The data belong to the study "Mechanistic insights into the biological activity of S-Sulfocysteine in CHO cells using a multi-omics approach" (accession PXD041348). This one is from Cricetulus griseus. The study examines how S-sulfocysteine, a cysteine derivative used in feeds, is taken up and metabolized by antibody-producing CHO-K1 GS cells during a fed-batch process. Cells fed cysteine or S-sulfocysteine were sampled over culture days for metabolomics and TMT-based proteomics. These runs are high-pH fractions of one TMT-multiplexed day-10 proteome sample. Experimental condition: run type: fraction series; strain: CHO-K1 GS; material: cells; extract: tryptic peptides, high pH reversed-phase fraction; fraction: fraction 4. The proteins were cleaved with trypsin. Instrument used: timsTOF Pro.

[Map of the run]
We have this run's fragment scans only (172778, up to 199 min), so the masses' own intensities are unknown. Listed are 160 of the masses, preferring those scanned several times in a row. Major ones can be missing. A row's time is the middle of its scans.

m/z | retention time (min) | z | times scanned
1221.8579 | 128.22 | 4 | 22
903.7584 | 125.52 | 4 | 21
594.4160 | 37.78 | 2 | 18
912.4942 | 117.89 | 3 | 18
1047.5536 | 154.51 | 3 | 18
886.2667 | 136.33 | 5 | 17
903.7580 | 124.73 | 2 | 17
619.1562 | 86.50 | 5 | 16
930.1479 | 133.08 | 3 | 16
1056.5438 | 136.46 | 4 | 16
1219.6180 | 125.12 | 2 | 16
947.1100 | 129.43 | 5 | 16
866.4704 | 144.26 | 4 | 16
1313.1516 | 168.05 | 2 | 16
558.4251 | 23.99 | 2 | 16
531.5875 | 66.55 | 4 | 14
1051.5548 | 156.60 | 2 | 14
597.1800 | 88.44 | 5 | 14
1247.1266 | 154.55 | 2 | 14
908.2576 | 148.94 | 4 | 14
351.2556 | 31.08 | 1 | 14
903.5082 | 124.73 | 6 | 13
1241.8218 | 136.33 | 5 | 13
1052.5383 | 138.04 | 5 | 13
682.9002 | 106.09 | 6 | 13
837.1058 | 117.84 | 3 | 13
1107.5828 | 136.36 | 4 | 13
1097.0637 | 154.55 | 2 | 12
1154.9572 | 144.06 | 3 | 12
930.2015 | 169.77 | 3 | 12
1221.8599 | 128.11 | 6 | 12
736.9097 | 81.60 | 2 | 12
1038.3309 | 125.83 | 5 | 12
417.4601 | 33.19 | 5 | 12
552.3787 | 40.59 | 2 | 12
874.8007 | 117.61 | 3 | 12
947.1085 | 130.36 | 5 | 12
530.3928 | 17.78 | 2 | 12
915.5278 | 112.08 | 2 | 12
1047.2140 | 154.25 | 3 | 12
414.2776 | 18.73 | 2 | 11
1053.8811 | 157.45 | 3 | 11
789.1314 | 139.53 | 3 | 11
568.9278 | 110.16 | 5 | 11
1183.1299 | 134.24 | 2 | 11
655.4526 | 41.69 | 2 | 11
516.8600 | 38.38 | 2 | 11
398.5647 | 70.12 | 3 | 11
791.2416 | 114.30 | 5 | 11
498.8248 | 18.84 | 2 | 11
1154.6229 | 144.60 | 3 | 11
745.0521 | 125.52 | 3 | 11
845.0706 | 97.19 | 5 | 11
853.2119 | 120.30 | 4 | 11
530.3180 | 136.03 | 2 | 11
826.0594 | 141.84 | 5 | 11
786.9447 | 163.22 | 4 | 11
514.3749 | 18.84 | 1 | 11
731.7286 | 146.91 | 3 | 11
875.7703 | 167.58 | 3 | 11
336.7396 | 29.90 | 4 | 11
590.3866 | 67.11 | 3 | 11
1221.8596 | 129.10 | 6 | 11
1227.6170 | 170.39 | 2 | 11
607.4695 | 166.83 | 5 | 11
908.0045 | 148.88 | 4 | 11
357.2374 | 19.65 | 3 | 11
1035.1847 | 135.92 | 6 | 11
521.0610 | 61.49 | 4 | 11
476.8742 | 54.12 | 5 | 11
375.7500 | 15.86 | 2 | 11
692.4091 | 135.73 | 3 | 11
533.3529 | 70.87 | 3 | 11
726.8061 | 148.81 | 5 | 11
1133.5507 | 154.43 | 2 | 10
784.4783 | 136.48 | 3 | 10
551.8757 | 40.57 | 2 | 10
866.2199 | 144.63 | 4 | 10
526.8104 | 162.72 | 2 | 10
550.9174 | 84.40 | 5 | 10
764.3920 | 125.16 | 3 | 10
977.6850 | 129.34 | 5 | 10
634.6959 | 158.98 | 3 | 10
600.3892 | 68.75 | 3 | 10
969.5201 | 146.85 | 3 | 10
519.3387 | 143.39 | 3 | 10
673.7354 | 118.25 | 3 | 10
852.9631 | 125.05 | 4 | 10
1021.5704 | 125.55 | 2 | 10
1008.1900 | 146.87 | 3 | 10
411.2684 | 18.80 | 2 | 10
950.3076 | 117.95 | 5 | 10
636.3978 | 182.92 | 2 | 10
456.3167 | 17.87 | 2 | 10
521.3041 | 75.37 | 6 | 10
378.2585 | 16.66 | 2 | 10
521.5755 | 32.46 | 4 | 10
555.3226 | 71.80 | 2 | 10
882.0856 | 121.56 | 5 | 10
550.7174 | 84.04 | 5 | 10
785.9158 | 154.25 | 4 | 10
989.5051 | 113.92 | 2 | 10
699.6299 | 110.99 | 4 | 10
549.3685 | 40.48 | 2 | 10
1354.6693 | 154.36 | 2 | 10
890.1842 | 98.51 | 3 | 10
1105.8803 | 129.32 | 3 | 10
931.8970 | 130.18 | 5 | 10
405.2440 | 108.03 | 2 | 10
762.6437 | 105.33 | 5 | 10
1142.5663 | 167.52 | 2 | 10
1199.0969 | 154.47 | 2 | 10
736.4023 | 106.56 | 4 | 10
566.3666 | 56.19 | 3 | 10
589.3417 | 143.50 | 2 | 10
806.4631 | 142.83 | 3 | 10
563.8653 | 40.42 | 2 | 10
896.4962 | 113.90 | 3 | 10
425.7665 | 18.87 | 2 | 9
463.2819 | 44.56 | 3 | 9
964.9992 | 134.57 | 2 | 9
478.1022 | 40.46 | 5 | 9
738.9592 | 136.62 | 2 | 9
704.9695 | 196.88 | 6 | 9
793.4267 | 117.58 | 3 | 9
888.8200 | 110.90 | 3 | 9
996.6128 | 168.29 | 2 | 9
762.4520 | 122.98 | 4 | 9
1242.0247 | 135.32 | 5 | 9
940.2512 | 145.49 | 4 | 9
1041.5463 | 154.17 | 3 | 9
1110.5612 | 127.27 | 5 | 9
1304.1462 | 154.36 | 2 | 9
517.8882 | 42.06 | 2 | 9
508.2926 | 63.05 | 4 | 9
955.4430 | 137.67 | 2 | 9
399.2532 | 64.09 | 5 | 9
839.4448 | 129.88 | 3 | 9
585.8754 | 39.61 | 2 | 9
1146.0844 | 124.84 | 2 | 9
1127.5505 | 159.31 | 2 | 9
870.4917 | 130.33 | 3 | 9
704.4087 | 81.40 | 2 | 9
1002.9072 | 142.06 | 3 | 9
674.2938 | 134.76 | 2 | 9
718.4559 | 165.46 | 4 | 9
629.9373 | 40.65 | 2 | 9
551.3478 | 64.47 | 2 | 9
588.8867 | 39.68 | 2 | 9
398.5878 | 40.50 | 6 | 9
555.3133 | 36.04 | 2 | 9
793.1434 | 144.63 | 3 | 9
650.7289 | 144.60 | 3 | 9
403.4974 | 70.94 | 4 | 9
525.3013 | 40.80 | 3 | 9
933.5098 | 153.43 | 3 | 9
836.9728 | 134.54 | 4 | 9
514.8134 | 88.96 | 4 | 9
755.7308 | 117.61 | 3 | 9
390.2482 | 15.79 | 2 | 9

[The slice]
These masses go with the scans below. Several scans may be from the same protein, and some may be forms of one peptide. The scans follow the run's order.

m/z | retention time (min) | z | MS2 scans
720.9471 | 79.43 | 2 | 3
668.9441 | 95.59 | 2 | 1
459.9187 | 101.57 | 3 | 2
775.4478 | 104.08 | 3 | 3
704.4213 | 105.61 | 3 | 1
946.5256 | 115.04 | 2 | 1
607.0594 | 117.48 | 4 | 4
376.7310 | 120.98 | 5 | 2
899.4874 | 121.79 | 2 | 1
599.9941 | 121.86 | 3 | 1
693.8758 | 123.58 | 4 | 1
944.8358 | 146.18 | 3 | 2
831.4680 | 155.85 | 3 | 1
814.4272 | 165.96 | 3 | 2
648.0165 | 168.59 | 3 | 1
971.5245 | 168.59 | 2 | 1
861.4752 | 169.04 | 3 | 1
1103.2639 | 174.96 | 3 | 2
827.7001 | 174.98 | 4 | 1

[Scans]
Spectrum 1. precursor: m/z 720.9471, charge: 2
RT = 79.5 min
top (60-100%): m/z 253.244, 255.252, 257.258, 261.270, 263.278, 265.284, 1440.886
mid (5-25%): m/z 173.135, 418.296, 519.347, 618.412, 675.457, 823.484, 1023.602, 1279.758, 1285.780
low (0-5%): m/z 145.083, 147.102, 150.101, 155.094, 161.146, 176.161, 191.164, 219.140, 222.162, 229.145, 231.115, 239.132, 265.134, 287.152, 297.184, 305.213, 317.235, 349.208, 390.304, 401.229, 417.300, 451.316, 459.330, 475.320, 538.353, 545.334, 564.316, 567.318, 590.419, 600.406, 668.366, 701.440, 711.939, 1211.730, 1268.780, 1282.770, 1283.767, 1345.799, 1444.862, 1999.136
Fragment assignments: 451.316: y1, 538.353: y2, 823.484: y5, 1023.602: y7, 418.296: b1, 519.347: b2, 618.412: b3, 600.406: b3-H2O, 701.440: b4-H2O, 390.304: a1, 590.419: a3, 711.939: p-H2O²⁺, 1440.886: p, 305.213: cleaved tag
Possible peptides:
  [+304.2071]-ITVTPSSK[+304.2071] (0.90)
From: Nodal modulator 1 (LOC100752363, A0A3L7HFY2)

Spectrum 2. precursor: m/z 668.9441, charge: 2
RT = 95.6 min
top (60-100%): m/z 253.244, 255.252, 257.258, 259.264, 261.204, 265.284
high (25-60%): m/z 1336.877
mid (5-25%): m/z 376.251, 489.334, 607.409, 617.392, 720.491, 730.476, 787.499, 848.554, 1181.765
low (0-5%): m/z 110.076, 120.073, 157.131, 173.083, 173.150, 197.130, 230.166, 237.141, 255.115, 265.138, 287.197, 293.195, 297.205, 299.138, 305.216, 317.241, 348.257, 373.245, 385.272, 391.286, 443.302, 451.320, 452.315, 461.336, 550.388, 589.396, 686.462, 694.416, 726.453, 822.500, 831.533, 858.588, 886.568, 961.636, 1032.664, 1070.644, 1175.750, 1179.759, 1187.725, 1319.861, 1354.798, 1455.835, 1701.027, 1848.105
Fragment assignments: 451.320: y1, 550.388: y2, 607.409: y3, 720.491: y4, 848.554: y5, 961.636: y6, 376.251: b1, 489.334: b2, 617.392: b3, 730.476: b4, 787.499: b5, 886.568: b6, 831.533: y5-NH3, 348.257: a1, 461.336: a2, 589.396: a3, 1336.877: p, 305.216: cleaved tag
Possible peptides:
  [+304.2071]-AIQIGVK[+304.2071] (0.90)
From: Deoxyribonuclease TATDN1 (Tatdn1, A0A9J7GJI1)

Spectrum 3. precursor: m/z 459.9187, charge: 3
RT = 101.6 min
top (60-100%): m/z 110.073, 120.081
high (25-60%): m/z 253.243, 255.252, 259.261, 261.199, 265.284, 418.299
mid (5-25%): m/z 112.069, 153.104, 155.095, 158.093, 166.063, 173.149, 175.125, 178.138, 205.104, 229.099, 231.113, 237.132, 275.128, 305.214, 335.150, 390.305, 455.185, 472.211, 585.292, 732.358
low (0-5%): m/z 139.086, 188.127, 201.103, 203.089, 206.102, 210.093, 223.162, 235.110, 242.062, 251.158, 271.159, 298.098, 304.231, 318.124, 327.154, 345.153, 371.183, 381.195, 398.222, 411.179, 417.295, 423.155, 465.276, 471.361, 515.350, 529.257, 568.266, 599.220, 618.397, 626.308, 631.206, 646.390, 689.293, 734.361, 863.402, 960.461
Fragment assignments: 335.150: y2, 472.211: y3, 585.292: y4, 732.358: y5, 863.402: y6, 960.461: y7, 418.299: b1, 515.350: b2, 646.390: b3, 158.093: y1-NH3, 318.124: y2-NH3, 455.185: y3-NH3, 568.266: y4-NH3, 390.305: a1, 618.397: a3, 229.099: PM internal, 298.098: HC[+57.0215] internal, 398.222: FLH internal, 411.179: LHC[+57.0215] internal, 529.257: MFLH internal, 626.308: PMFLH internal, 110.073: Imm-H, 120.081: Imm-F, 305.214: cleaved tag
Possible peptides:
  [+304.2071]-LPMFLHC[+57.0215]R (0.99)
From: Deoxyribonuclease TATDN1 (Tatdn1, A0A9J7GJI1)

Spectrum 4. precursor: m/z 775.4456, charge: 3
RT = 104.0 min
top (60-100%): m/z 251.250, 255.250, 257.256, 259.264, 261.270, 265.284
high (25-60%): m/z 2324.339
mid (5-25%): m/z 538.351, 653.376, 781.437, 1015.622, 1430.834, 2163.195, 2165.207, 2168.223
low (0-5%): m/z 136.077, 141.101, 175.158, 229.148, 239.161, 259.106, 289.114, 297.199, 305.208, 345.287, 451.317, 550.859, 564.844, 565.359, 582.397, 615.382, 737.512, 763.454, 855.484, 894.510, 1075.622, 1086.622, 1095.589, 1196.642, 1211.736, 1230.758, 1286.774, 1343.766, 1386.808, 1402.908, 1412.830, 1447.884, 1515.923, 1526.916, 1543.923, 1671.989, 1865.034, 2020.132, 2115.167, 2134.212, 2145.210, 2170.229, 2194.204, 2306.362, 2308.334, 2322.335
Fragment assignments: 451.317: y1, 538.351: y2, 653.376: y3, 781.437: y4, 894.510: y5, 1095.589: y8, 1196.642: y9, 737.512: b1, 1015.622: b3, 615.382: b5²⁺, 1286.774: b6, 1430.834: b8, 1543.923: b9, 1671.989: b10, 1211.736: b5-H2O, 1412.830: b8-H2O, 763.454: b9-H2O²⁺, 1515.923: a9, 2324.339: p
Possible peptides:
  [+304.2071]-K[+304.2071]FMITGGSLQDSK[+304.2071] (0.90)
From: Deoxyribonuclease TATDN1 (Tatdn1, A0A9J7GJI1)

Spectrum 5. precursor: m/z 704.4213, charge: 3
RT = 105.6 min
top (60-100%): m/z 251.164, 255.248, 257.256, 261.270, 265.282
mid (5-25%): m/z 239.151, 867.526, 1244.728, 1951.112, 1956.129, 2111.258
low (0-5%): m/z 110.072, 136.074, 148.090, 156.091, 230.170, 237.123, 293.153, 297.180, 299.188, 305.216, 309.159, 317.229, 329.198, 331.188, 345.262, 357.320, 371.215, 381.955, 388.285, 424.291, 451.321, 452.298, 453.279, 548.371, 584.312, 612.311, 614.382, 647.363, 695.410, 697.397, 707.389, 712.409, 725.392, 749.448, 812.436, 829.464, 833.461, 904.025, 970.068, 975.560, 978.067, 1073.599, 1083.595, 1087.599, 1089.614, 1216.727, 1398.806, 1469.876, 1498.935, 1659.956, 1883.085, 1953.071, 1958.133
Fragment assignments: 451.321: y1, 614.382: y2, 867.526: y5, 1659.956: y9, 612.311: b2, 725.392: b3, 812.436: b4, 1244.728: b5, 1398.806: b7, 749.448: b8²⁺, 707.389: b3-H2O, 424.291: a1, 584.312: a2, 697.397: a3, 2111.258: p, 136.074: Imm-Y, 305.216: cleaved tag
Possible peptides:
  [+304.2071]-FC[+57.0215]LSK[+304.2071]PGVYK[+304.2071] (0.90)
From: Nodal modulator 1 (LOC100752363, A0A3L7HFY2)

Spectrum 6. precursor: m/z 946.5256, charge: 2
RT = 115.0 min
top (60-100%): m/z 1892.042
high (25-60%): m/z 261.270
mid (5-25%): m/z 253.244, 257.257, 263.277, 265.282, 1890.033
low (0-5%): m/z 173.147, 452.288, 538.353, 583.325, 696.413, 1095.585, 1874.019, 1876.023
Fragment assignments: 538.353: y2, 1095.585: y8, 452.288: b1, 583.325: b2, 696.413: b3, 1892.042: p
Possible peptides:
  [+304.2071]-FMITGGSLQDSK[+304.2071] (0.90)
From: Deoxyribonuclease TATDN1 (Tatdn1, A0A9J7GJI1)

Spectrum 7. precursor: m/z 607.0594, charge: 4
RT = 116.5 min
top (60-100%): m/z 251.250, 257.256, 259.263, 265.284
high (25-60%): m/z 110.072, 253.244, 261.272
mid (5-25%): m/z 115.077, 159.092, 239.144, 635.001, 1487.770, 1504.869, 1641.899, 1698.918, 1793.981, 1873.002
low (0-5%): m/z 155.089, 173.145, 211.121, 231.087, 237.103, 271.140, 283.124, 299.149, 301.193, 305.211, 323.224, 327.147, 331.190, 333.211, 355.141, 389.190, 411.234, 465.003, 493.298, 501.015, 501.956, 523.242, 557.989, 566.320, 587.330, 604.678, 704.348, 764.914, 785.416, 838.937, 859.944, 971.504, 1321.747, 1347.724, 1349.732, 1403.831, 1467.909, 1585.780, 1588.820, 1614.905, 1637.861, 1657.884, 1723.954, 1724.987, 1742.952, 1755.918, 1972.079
Fragment assignments: nothing assigned
Possible peptides: unassigned

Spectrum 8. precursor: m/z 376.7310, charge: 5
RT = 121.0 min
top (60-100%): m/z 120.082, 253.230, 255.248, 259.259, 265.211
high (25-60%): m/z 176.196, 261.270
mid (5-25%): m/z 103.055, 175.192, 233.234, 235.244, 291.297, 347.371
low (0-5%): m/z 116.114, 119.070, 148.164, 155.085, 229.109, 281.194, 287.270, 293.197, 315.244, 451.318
Fragment assignments: nothing assigned
Possible peptides: none found

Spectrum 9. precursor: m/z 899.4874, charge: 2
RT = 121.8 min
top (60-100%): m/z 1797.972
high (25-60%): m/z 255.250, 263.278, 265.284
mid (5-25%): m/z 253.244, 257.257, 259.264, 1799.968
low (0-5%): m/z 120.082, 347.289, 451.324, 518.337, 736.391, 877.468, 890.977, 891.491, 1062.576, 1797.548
Fragment assignments: 451.324: y1, 1062.576: y6, 736.391: b4, 890.977: p-NH3²⁺, 1797.972: p, 120.082: Imm-F
Possible peptides:
  [+304.2071]-VNSMTFTFDK[+304.2071] (0.60)
  other (0.40)
From: Nodal modulator 1 (LOC100752363, A0A3L7HFY2), if the peptide is right

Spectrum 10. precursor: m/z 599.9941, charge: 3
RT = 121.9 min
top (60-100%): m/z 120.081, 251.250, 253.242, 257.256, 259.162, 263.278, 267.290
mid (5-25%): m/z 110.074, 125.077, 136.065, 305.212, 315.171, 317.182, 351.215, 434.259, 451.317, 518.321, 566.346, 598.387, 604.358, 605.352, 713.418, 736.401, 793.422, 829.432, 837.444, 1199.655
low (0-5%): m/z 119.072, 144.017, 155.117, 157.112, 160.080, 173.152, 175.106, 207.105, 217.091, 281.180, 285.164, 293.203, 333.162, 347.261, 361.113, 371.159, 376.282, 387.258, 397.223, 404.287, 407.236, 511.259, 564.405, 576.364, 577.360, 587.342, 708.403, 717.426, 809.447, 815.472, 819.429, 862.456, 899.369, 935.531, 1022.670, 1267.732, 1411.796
Fragment assignments: 451.317: y1, 566.346: y2, 713.418: y3, 404.287: b1, 518.321: b2, 605.352: b3, 736.401: b4, 837.444: b5, 587.342: b3-H2O, 819.429: b5-H2O, 376.282: a1, 577.360: a3, 708.403: a4, 809.447: a5, 120.081: Imm-F, 305.212: cleaved tag
Possible peptides:
  [+304.2071]-VNSMTFTFDK[+304.2071] (0.99)
From: Nodal modulator 1 (LOC100752363, A0A3L7HFY2)

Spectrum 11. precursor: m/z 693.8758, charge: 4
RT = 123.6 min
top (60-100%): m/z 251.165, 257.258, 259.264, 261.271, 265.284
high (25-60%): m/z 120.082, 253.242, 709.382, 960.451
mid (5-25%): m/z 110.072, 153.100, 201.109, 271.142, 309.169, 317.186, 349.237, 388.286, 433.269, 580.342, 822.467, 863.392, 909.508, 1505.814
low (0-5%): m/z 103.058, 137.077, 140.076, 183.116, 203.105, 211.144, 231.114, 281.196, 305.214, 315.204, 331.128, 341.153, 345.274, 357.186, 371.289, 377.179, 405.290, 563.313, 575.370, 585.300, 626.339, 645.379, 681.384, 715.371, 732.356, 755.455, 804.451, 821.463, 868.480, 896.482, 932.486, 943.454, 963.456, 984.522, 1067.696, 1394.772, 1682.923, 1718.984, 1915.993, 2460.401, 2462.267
Against scan 3, this peptide measures about 1394.74 Da heavier. Recurring here: that scan's y4, y5, y6 and y7.
Fragment assignments: 585.300: y4, 732.356: y5, 863.392: y6, 960.451: y7, 1505.814: y9, 932.486: y12²⁺, 433.269: b1, 580.342: b2, 709.382: b3, 822.467: b4, 909.508: b5, 563.313: b2-NH3, 804.451: b4-H2O, 1682.923: b9-NH3, 681.384: a3, 110.072: Imm-H, 120.082: Imm-F, 305.214: cleaved tag
Possible peptides:
  [+304.2071]-QFELSEQTK[+304.2071]LPMFLHC[+57.0215]R (0.99)
From: Deoxyribonuclease TATDN1 (Tatdn1, A0A9J7GJI1)

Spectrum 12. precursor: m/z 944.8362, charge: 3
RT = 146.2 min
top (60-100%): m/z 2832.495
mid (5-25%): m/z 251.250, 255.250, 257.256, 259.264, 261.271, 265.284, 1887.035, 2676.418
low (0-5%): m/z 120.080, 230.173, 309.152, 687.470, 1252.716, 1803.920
Fragment assignments: 1252.716: y7, 687.470: b4, 2832.495: p, 120.080: Imm-F
Possible peptides:
  [+304.2071]-VVAIGEC[+57.0215]GLDFDRLQFC[+57.0215]PK[+304.2071] (0.60)
  other (0.40)
From: Deoxyribonuclease TATDN1 (Tatdn1, A0A9J7GJI1), if the peptide is right

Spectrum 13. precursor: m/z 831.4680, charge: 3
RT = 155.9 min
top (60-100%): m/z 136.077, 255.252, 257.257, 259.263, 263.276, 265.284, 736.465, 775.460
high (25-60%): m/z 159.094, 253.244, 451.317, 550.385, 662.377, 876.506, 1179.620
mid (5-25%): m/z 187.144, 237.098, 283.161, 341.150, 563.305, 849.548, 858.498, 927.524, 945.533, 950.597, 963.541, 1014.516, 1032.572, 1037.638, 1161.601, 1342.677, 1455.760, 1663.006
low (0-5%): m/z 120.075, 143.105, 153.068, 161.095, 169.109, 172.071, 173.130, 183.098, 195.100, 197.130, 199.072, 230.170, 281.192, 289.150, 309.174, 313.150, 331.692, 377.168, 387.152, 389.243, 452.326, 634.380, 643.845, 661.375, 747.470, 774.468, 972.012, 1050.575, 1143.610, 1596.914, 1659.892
Fragment assignments: 451.317: y1, 550.385: y2, 736.465: y3, 849.548: y4, 950.597: y5, 563.305: b3, 662.377: b4, 775.460: b5, 876.506: b6, 963.541: b7, 1050.575: b8, 1179.620: b9, 1342.677: b10, 1455.760: b11, 858.498: b6-H2O, 945.533: b7-H2O, 1161.601: b9-H2O, 634.380: a4, 747.470: a5, 172.071: GN internal, 136.077: Imm-Y
Possible peptides:
  [+304.2071]-SGNVITSSEYLSTLWVK[+304.2071] (0.99)
From: Nodal modulator 1 (LOC100752363, A0A3L7HFY2)

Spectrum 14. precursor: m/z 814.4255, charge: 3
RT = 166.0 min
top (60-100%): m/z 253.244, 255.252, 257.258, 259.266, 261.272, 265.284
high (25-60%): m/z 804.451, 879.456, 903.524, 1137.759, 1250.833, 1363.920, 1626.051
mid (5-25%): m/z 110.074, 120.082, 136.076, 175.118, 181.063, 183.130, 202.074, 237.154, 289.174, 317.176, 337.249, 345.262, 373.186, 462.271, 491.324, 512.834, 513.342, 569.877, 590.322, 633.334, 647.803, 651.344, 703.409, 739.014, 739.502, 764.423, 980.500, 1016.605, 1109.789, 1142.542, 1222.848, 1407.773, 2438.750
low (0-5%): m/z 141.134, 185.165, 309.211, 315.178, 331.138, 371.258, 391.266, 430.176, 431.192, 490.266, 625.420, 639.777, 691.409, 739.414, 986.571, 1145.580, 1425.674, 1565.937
Fragment assignments: 175.118: y1, 462.271: y4, 590.322: y5, 703.409: y6, 804.451: y7, 903.524: y8, 1016.605: y9, 491.324: b2, 651.344: b3, 764.423: b4, 879.456: b5, 980.500: b6, 1425.674: b10, 633.334: b3-H2O
Possible peptides:
  [+304.2071]-VSC[+57.0215]LDTC[+57.0215]GDLLVTLQSLSR (0.99)
From: Nodal modulator 1 (LOC100752363, A0A3L7HFY2)

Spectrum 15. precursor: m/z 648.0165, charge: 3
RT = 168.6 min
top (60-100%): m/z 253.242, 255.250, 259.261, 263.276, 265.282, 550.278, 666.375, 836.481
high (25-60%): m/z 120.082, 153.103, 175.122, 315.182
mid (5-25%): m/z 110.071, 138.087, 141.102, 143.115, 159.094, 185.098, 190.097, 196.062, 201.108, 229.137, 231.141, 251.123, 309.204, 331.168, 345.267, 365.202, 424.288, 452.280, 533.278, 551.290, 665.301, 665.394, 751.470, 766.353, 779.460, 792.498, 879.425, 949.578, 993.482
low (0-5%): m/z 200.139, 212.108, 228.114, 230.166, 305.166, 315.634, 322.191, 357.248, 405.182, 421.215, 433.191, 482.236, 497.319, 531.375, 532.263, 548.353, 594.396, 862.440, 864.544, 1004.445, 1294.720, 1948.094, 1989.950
Fragment assignments: 175.122: y1, 322.191: y2, 550.278: y4, 665.301: y5, 766.353: y6, 879.425: y7, 993.482: y8, 452.280: b1, 666.375: b3, 779.460: b4, 836.481: b5, 949.578: b6, 305.166: y2-NH3, 424.288: a1, 751.470: a4, 120.082: Imm-F
Possible peptides:
  [+304.2071]-FVDIGINLTDPMFR (0.99)
From: Deoxyribonuclease TATDN1 (Tatdn1, A0A9J7GJI1)

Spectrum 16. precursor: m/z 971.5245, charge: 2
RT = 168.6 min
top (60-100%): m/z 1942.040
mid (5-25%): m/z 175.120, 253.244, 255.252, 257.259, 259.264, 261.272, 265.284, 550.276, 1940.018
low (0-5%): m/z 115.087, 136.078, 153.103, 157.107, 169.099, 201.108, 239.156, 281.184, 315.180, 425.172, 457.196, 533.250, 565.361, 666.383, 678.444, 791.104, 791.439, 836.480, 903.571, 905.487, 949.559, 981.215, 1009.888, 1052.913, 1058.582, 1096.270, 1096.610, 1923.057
Same neutral mass as scan 15, at another charge and at about the same time. Recurring here: scan 15's b3, b5, b6, y1 and y4.
Fragment assignments: 175.120: y1, 550.276: y4, 666.383: b3, 836.480: b5, 949.559: b6, 157.107: y1-H2O, 533.250: y4-NH3, 1942.040: p
Possible peptides:
  [+304.2071]-FVDIGINLTDPMFR (0.90)
From: Deoxyribonuclease TATDN1 (Tatdn1, A0A9J7GJI1)

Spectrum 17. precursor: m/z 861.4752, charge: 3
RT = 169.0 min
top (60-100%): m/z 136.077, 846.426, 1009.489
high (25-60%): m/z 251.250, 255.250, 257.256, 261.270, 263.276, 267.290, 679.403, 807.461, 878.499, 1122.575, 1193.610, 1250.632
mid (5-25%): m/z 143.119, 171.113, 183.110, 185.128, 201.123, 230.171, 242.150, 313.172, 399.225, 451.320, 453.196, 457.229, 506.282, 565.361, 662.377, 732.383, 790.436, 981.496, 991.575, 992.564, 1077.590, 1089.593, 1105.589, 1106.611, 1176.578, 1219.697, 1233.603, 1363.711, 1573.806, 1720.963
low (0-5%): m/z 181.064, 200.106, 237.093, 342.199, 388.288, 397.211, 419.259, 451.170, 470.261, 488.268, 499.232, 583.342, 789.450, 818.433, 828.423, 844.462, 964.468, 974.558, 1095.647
Fragment assignments: 451.320: y1, 565.361: y2, 679.403: y3, 807.461: y4, 878.499: y5, 991.575: y6, 1106.611: y7, 1219.697: y8, 419.259: b1, 506.282: b2, 732.383: b4, 846.426: b5, 1009.489: b6, 1122.575: b7, 1193.610: b8, 1250.632: b9, 1363.711: b10, 662.377: y3-NH3, 789.450: y4-H2O, 790.436: y4-NH3, 974.558: y6-NH3, 1089.593: y7-NH3, 828.423: b5-H2O, 1176.578: b8-NH3, 1233.603: b9-NH3, 1573.806: b12-H2O, 818.433: a5, 981.496: a6, 143.119: GL-CO internal, 171.113: GL internal, 185.128: LA internal, 242.150: LAG internal, 342.199: LLD internal, 399.225: GLLD internal, 136.077: Imm-Y
Possible peptides:
  [+304.2071]-NSPENYLAGLLDLAQNNK[+304.2071] (0.99)
From: Deoxyribonuclease TATDN1 (Tatdn1, A0A9J7GJI1)

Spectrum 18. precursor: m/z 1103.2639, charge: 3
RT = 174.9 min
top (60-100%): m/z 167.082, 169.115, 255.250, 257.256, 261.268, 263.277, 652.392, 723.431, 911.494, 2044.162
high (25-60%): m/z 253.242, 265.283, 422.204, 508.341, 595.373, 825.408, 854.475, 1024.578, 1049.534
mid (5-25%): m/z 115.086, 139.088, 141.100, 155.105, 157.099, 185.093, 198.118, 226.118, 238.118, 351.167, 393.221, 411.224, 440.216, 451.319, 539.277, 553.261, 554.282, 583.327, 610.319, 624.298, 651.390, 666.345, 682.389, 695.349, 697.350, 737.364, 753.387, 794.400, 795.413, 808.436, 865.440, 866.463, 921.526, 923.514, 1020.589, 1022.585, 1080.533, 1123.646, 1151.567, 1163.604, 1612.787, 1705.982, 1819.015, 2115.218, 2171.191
Fragment assignments: 451.319: y1, 508.341: y2, 595.373: y3, 652.392: y4, 723.431: y5, 854.475: y6, 911.494: y7, 1024.578: y8, 1123.646: y9, 1705.982: y14, 2044.162: y17, 1022.585: y17²⁺, 2115.218: y18, 185.093: b2, 440.216: b5, 1049.534: b11, 167.082: b2-H2O, 351.167: b4-H2O, 422.204: b5-H2O, 157.099: a2, 226.118: PQ internal, 411.224: PAEL internal, 553.261: PSAPAE internal, 583.327: PVC[+57.0215]LL internal, 610.319: PAELQA internal
Possible peptides:
  [+42.0106]-AAPSAPAELQASGAPQLPVC[+57.0215]LLVLGMAGSGK[+304.2071] (0.99)
From: GPN-loop GTPase (Gpn1, G3GW97)

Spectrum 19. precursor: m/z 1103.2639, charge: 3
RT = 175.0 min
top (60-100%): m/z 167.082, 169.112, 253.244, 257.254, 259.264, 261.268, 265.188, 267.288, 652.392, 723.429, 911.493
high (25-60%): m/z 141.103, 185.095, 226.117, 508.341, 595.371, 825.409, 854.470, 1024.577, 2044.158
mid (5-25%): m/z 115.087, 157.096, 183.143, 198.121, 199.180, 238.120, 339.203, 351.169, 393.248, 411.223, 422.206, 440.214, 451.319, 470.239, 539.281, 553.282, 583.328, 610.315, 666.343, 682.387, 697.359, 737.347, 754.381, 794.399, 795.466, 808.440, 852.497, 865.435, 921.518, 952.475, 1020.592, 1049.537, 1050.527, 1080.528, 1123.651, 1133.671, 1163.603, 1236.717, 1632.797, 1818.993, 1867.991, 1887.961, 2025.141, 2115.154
Same precursor as scan 18 and at about the same time. Shared peaks include that scan's y3, y4, y5, y6, y7, y8, y9 and y17.
Fragment assignments: 451.319: y1, 508.341: y2, 595.371: y3, 652.392: y4, 723.429: y5, 854.470: y6, 911.493: y7, 1024.577: y8, 1123.651: y9, 1236.717: y10, 2044.158: y17, 185.095: b2, 440.214: b5, 737.347: b8, 1049.537: b11, 167.082: b2-H2O, 351.169: b4-H2O, 422.206: b5-H2O, 157.096: a2, 226.117: GAP internal, 339.203: PQL internal, 411.223: PAEL internal, 470.239: LPVC[+57.0215] internal, 539.281: PAELQ internal, 583.328: PVC[+57.0215]LL internal, 610.315: PAELQA internal
Possible peptides:
  [+42.0106]-AAPSAPAELQASGAPQLPVC[+57.0215]LLVLGMAGSGK[+304.2071] (0.99)
From: GPN-loop GTPase (Gpn1, G3GW97)

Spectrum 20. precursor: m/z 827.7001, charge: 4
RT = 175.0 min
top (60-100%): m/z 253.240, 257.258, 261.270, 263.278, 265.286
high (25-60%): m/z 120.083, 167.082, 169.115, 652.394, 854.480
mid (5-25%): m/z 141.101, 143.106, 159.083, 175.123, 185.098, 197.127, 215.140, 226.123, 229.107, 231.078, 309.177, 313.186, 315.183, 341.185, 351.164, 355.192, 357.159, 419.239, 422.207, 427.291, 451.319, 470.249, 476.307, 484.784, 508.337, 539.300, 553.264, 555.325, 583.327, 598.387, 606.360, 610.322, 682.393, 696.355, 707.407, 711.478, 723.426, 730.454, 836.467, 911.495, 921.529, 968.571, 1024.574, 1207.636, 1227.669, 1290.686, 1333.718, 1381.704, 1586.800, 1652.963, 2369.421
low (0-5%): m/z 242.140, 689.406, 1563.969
The same neutral mass as scan 18, at another charge and at about the same time. The peaks in common include scan 18's y1, y2, y4, y5, y6, y7 and y8.
Fragment assignments: 451.319: y1, 508.337: y2, 652.394: y4, 723.426: y5, 854.480: y6, 911.495: y7, 1024.574: y8, 836.467: y6-H2O, 167.082: b2-H2O, 351.164: b4-H2O, 422.207: b5-H2O
Possible peptides:
  [+42.0106]-AAPSAPAELQASGAPQLPVC[+57.0215]LLVLGMAGSGK[+304.2071] (0.60)
  other (0.40)
From: GPN-loop GTPase (Gpn1, G3GW97), if the peptide is right

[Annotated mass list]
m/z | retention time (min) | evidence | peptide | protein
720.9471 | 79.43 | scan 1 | [+304.2071]-ITVTPSSK[+304.2071] | Nodal modulator 1 (A0A3L7HFY2)
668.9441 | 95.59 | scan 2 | [+304.2071]-AIQIGVK[+304.2071] | Tatdn1
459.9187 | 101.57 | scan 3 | [+304.2071]-LPMFLHC[+57.0215]R | Tatdn1
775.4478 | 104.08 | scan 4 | [+304.2071]-K[+304.2071]FMITGGSLQDSK[+304.2071] | Tatdn1
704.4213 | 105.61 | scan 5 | [+304.2071]-FC[+57.0215]LSK[+304.2071]PGVYK[+304.2071] | Nodal modulator 1 (A0A3L7HFY2)
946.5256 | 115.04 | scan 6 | [+304.2071]-FMITGGSLQDSK[+304.2071] | Tatdn1
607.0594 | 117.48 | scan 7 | unlabelled | -
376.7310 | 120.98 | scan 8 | unlabelled | -
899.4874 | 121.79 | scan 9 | [+304.2071]-VNSMTFTFDK[+304.2071] (uncertain) | Nodal modulator 1 (A0A3L7HFY2), if the peptide is right
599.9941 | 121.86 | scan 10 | [+304.2071]-VNSMTFTFDK[+304.2071] | Nodal modulator 1 (A0A3L7HFY2)
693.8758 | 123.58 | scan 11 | [+304.2071]-QFELSEQTK[+304.2071]LPMFLHC[+57.0215]R | Tatdn1
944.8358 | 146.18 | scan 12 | [+304.2071]-VVAIGEC[+57.0215]GLDFDRLQFC[+57.0215]PK[+304.2071] (uncertain) | Tatdn1, if the peptide is right
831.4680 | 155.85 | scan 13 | [+304.2071]-SGNVITSSEYLSTLWVK[+304.2071] | Nodal modulator 1 (A0A3L7HFY2)
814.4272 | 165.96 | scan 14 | [+304.2071]-VSC[+57.0215]LDTC[+57.0215]GDLLVTLQSLSR | Nodal modulator 1 (A0A3L7HFY2)
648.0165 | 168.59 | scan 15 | [+304.2071]-FVDIGINLTDPMFR | Tatdn1
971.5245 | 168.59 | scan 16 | [+304.2071]-FVDIGINLTDPMFR | Tatdn1
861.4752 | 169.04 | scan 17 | [+304.2071]-NSPENYLAGLLDLAQNNK[+304.2071] | Tatdn1
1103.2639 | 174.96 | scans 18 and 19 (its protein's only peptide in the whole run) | [+42.0106]-AAPSAPAELQASGAPQLPVC[+57.0215]LLVLGMAGSGK[+304.2071] | Gpn1 (rests on one peptide)
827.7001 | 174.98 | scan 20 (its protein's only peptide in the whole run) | [+42.0106]-AAPSAPAELQASGAPQLPVC[+57.0215]LLVLGMAGSGK[+304.2071] (uncertain) | Gpn1, if the peptide is right (rests on one peptide)

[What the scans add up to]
- Scans 1, 5, 10, 13 and 14: 5 peptides of Nodal modulator 1 (LOC100752363, A0A3L7HFY2). These scans cover residues 504-522, 535-544, 621-630, 758-765 and 1055-1071 of its 1217 residues. Scan 9 may belong here too.
- Scans 2, 3, 4, 6, 11, 15, 16 and 17: 7 peptides of Deoxyribonuclease TATDN1 (Tatdn1, A0A9J7GJI1). These scans cover residues 6-19, 39-58, 87-104 and 135-151 of its 295 residues. Scan 12 may belong here too.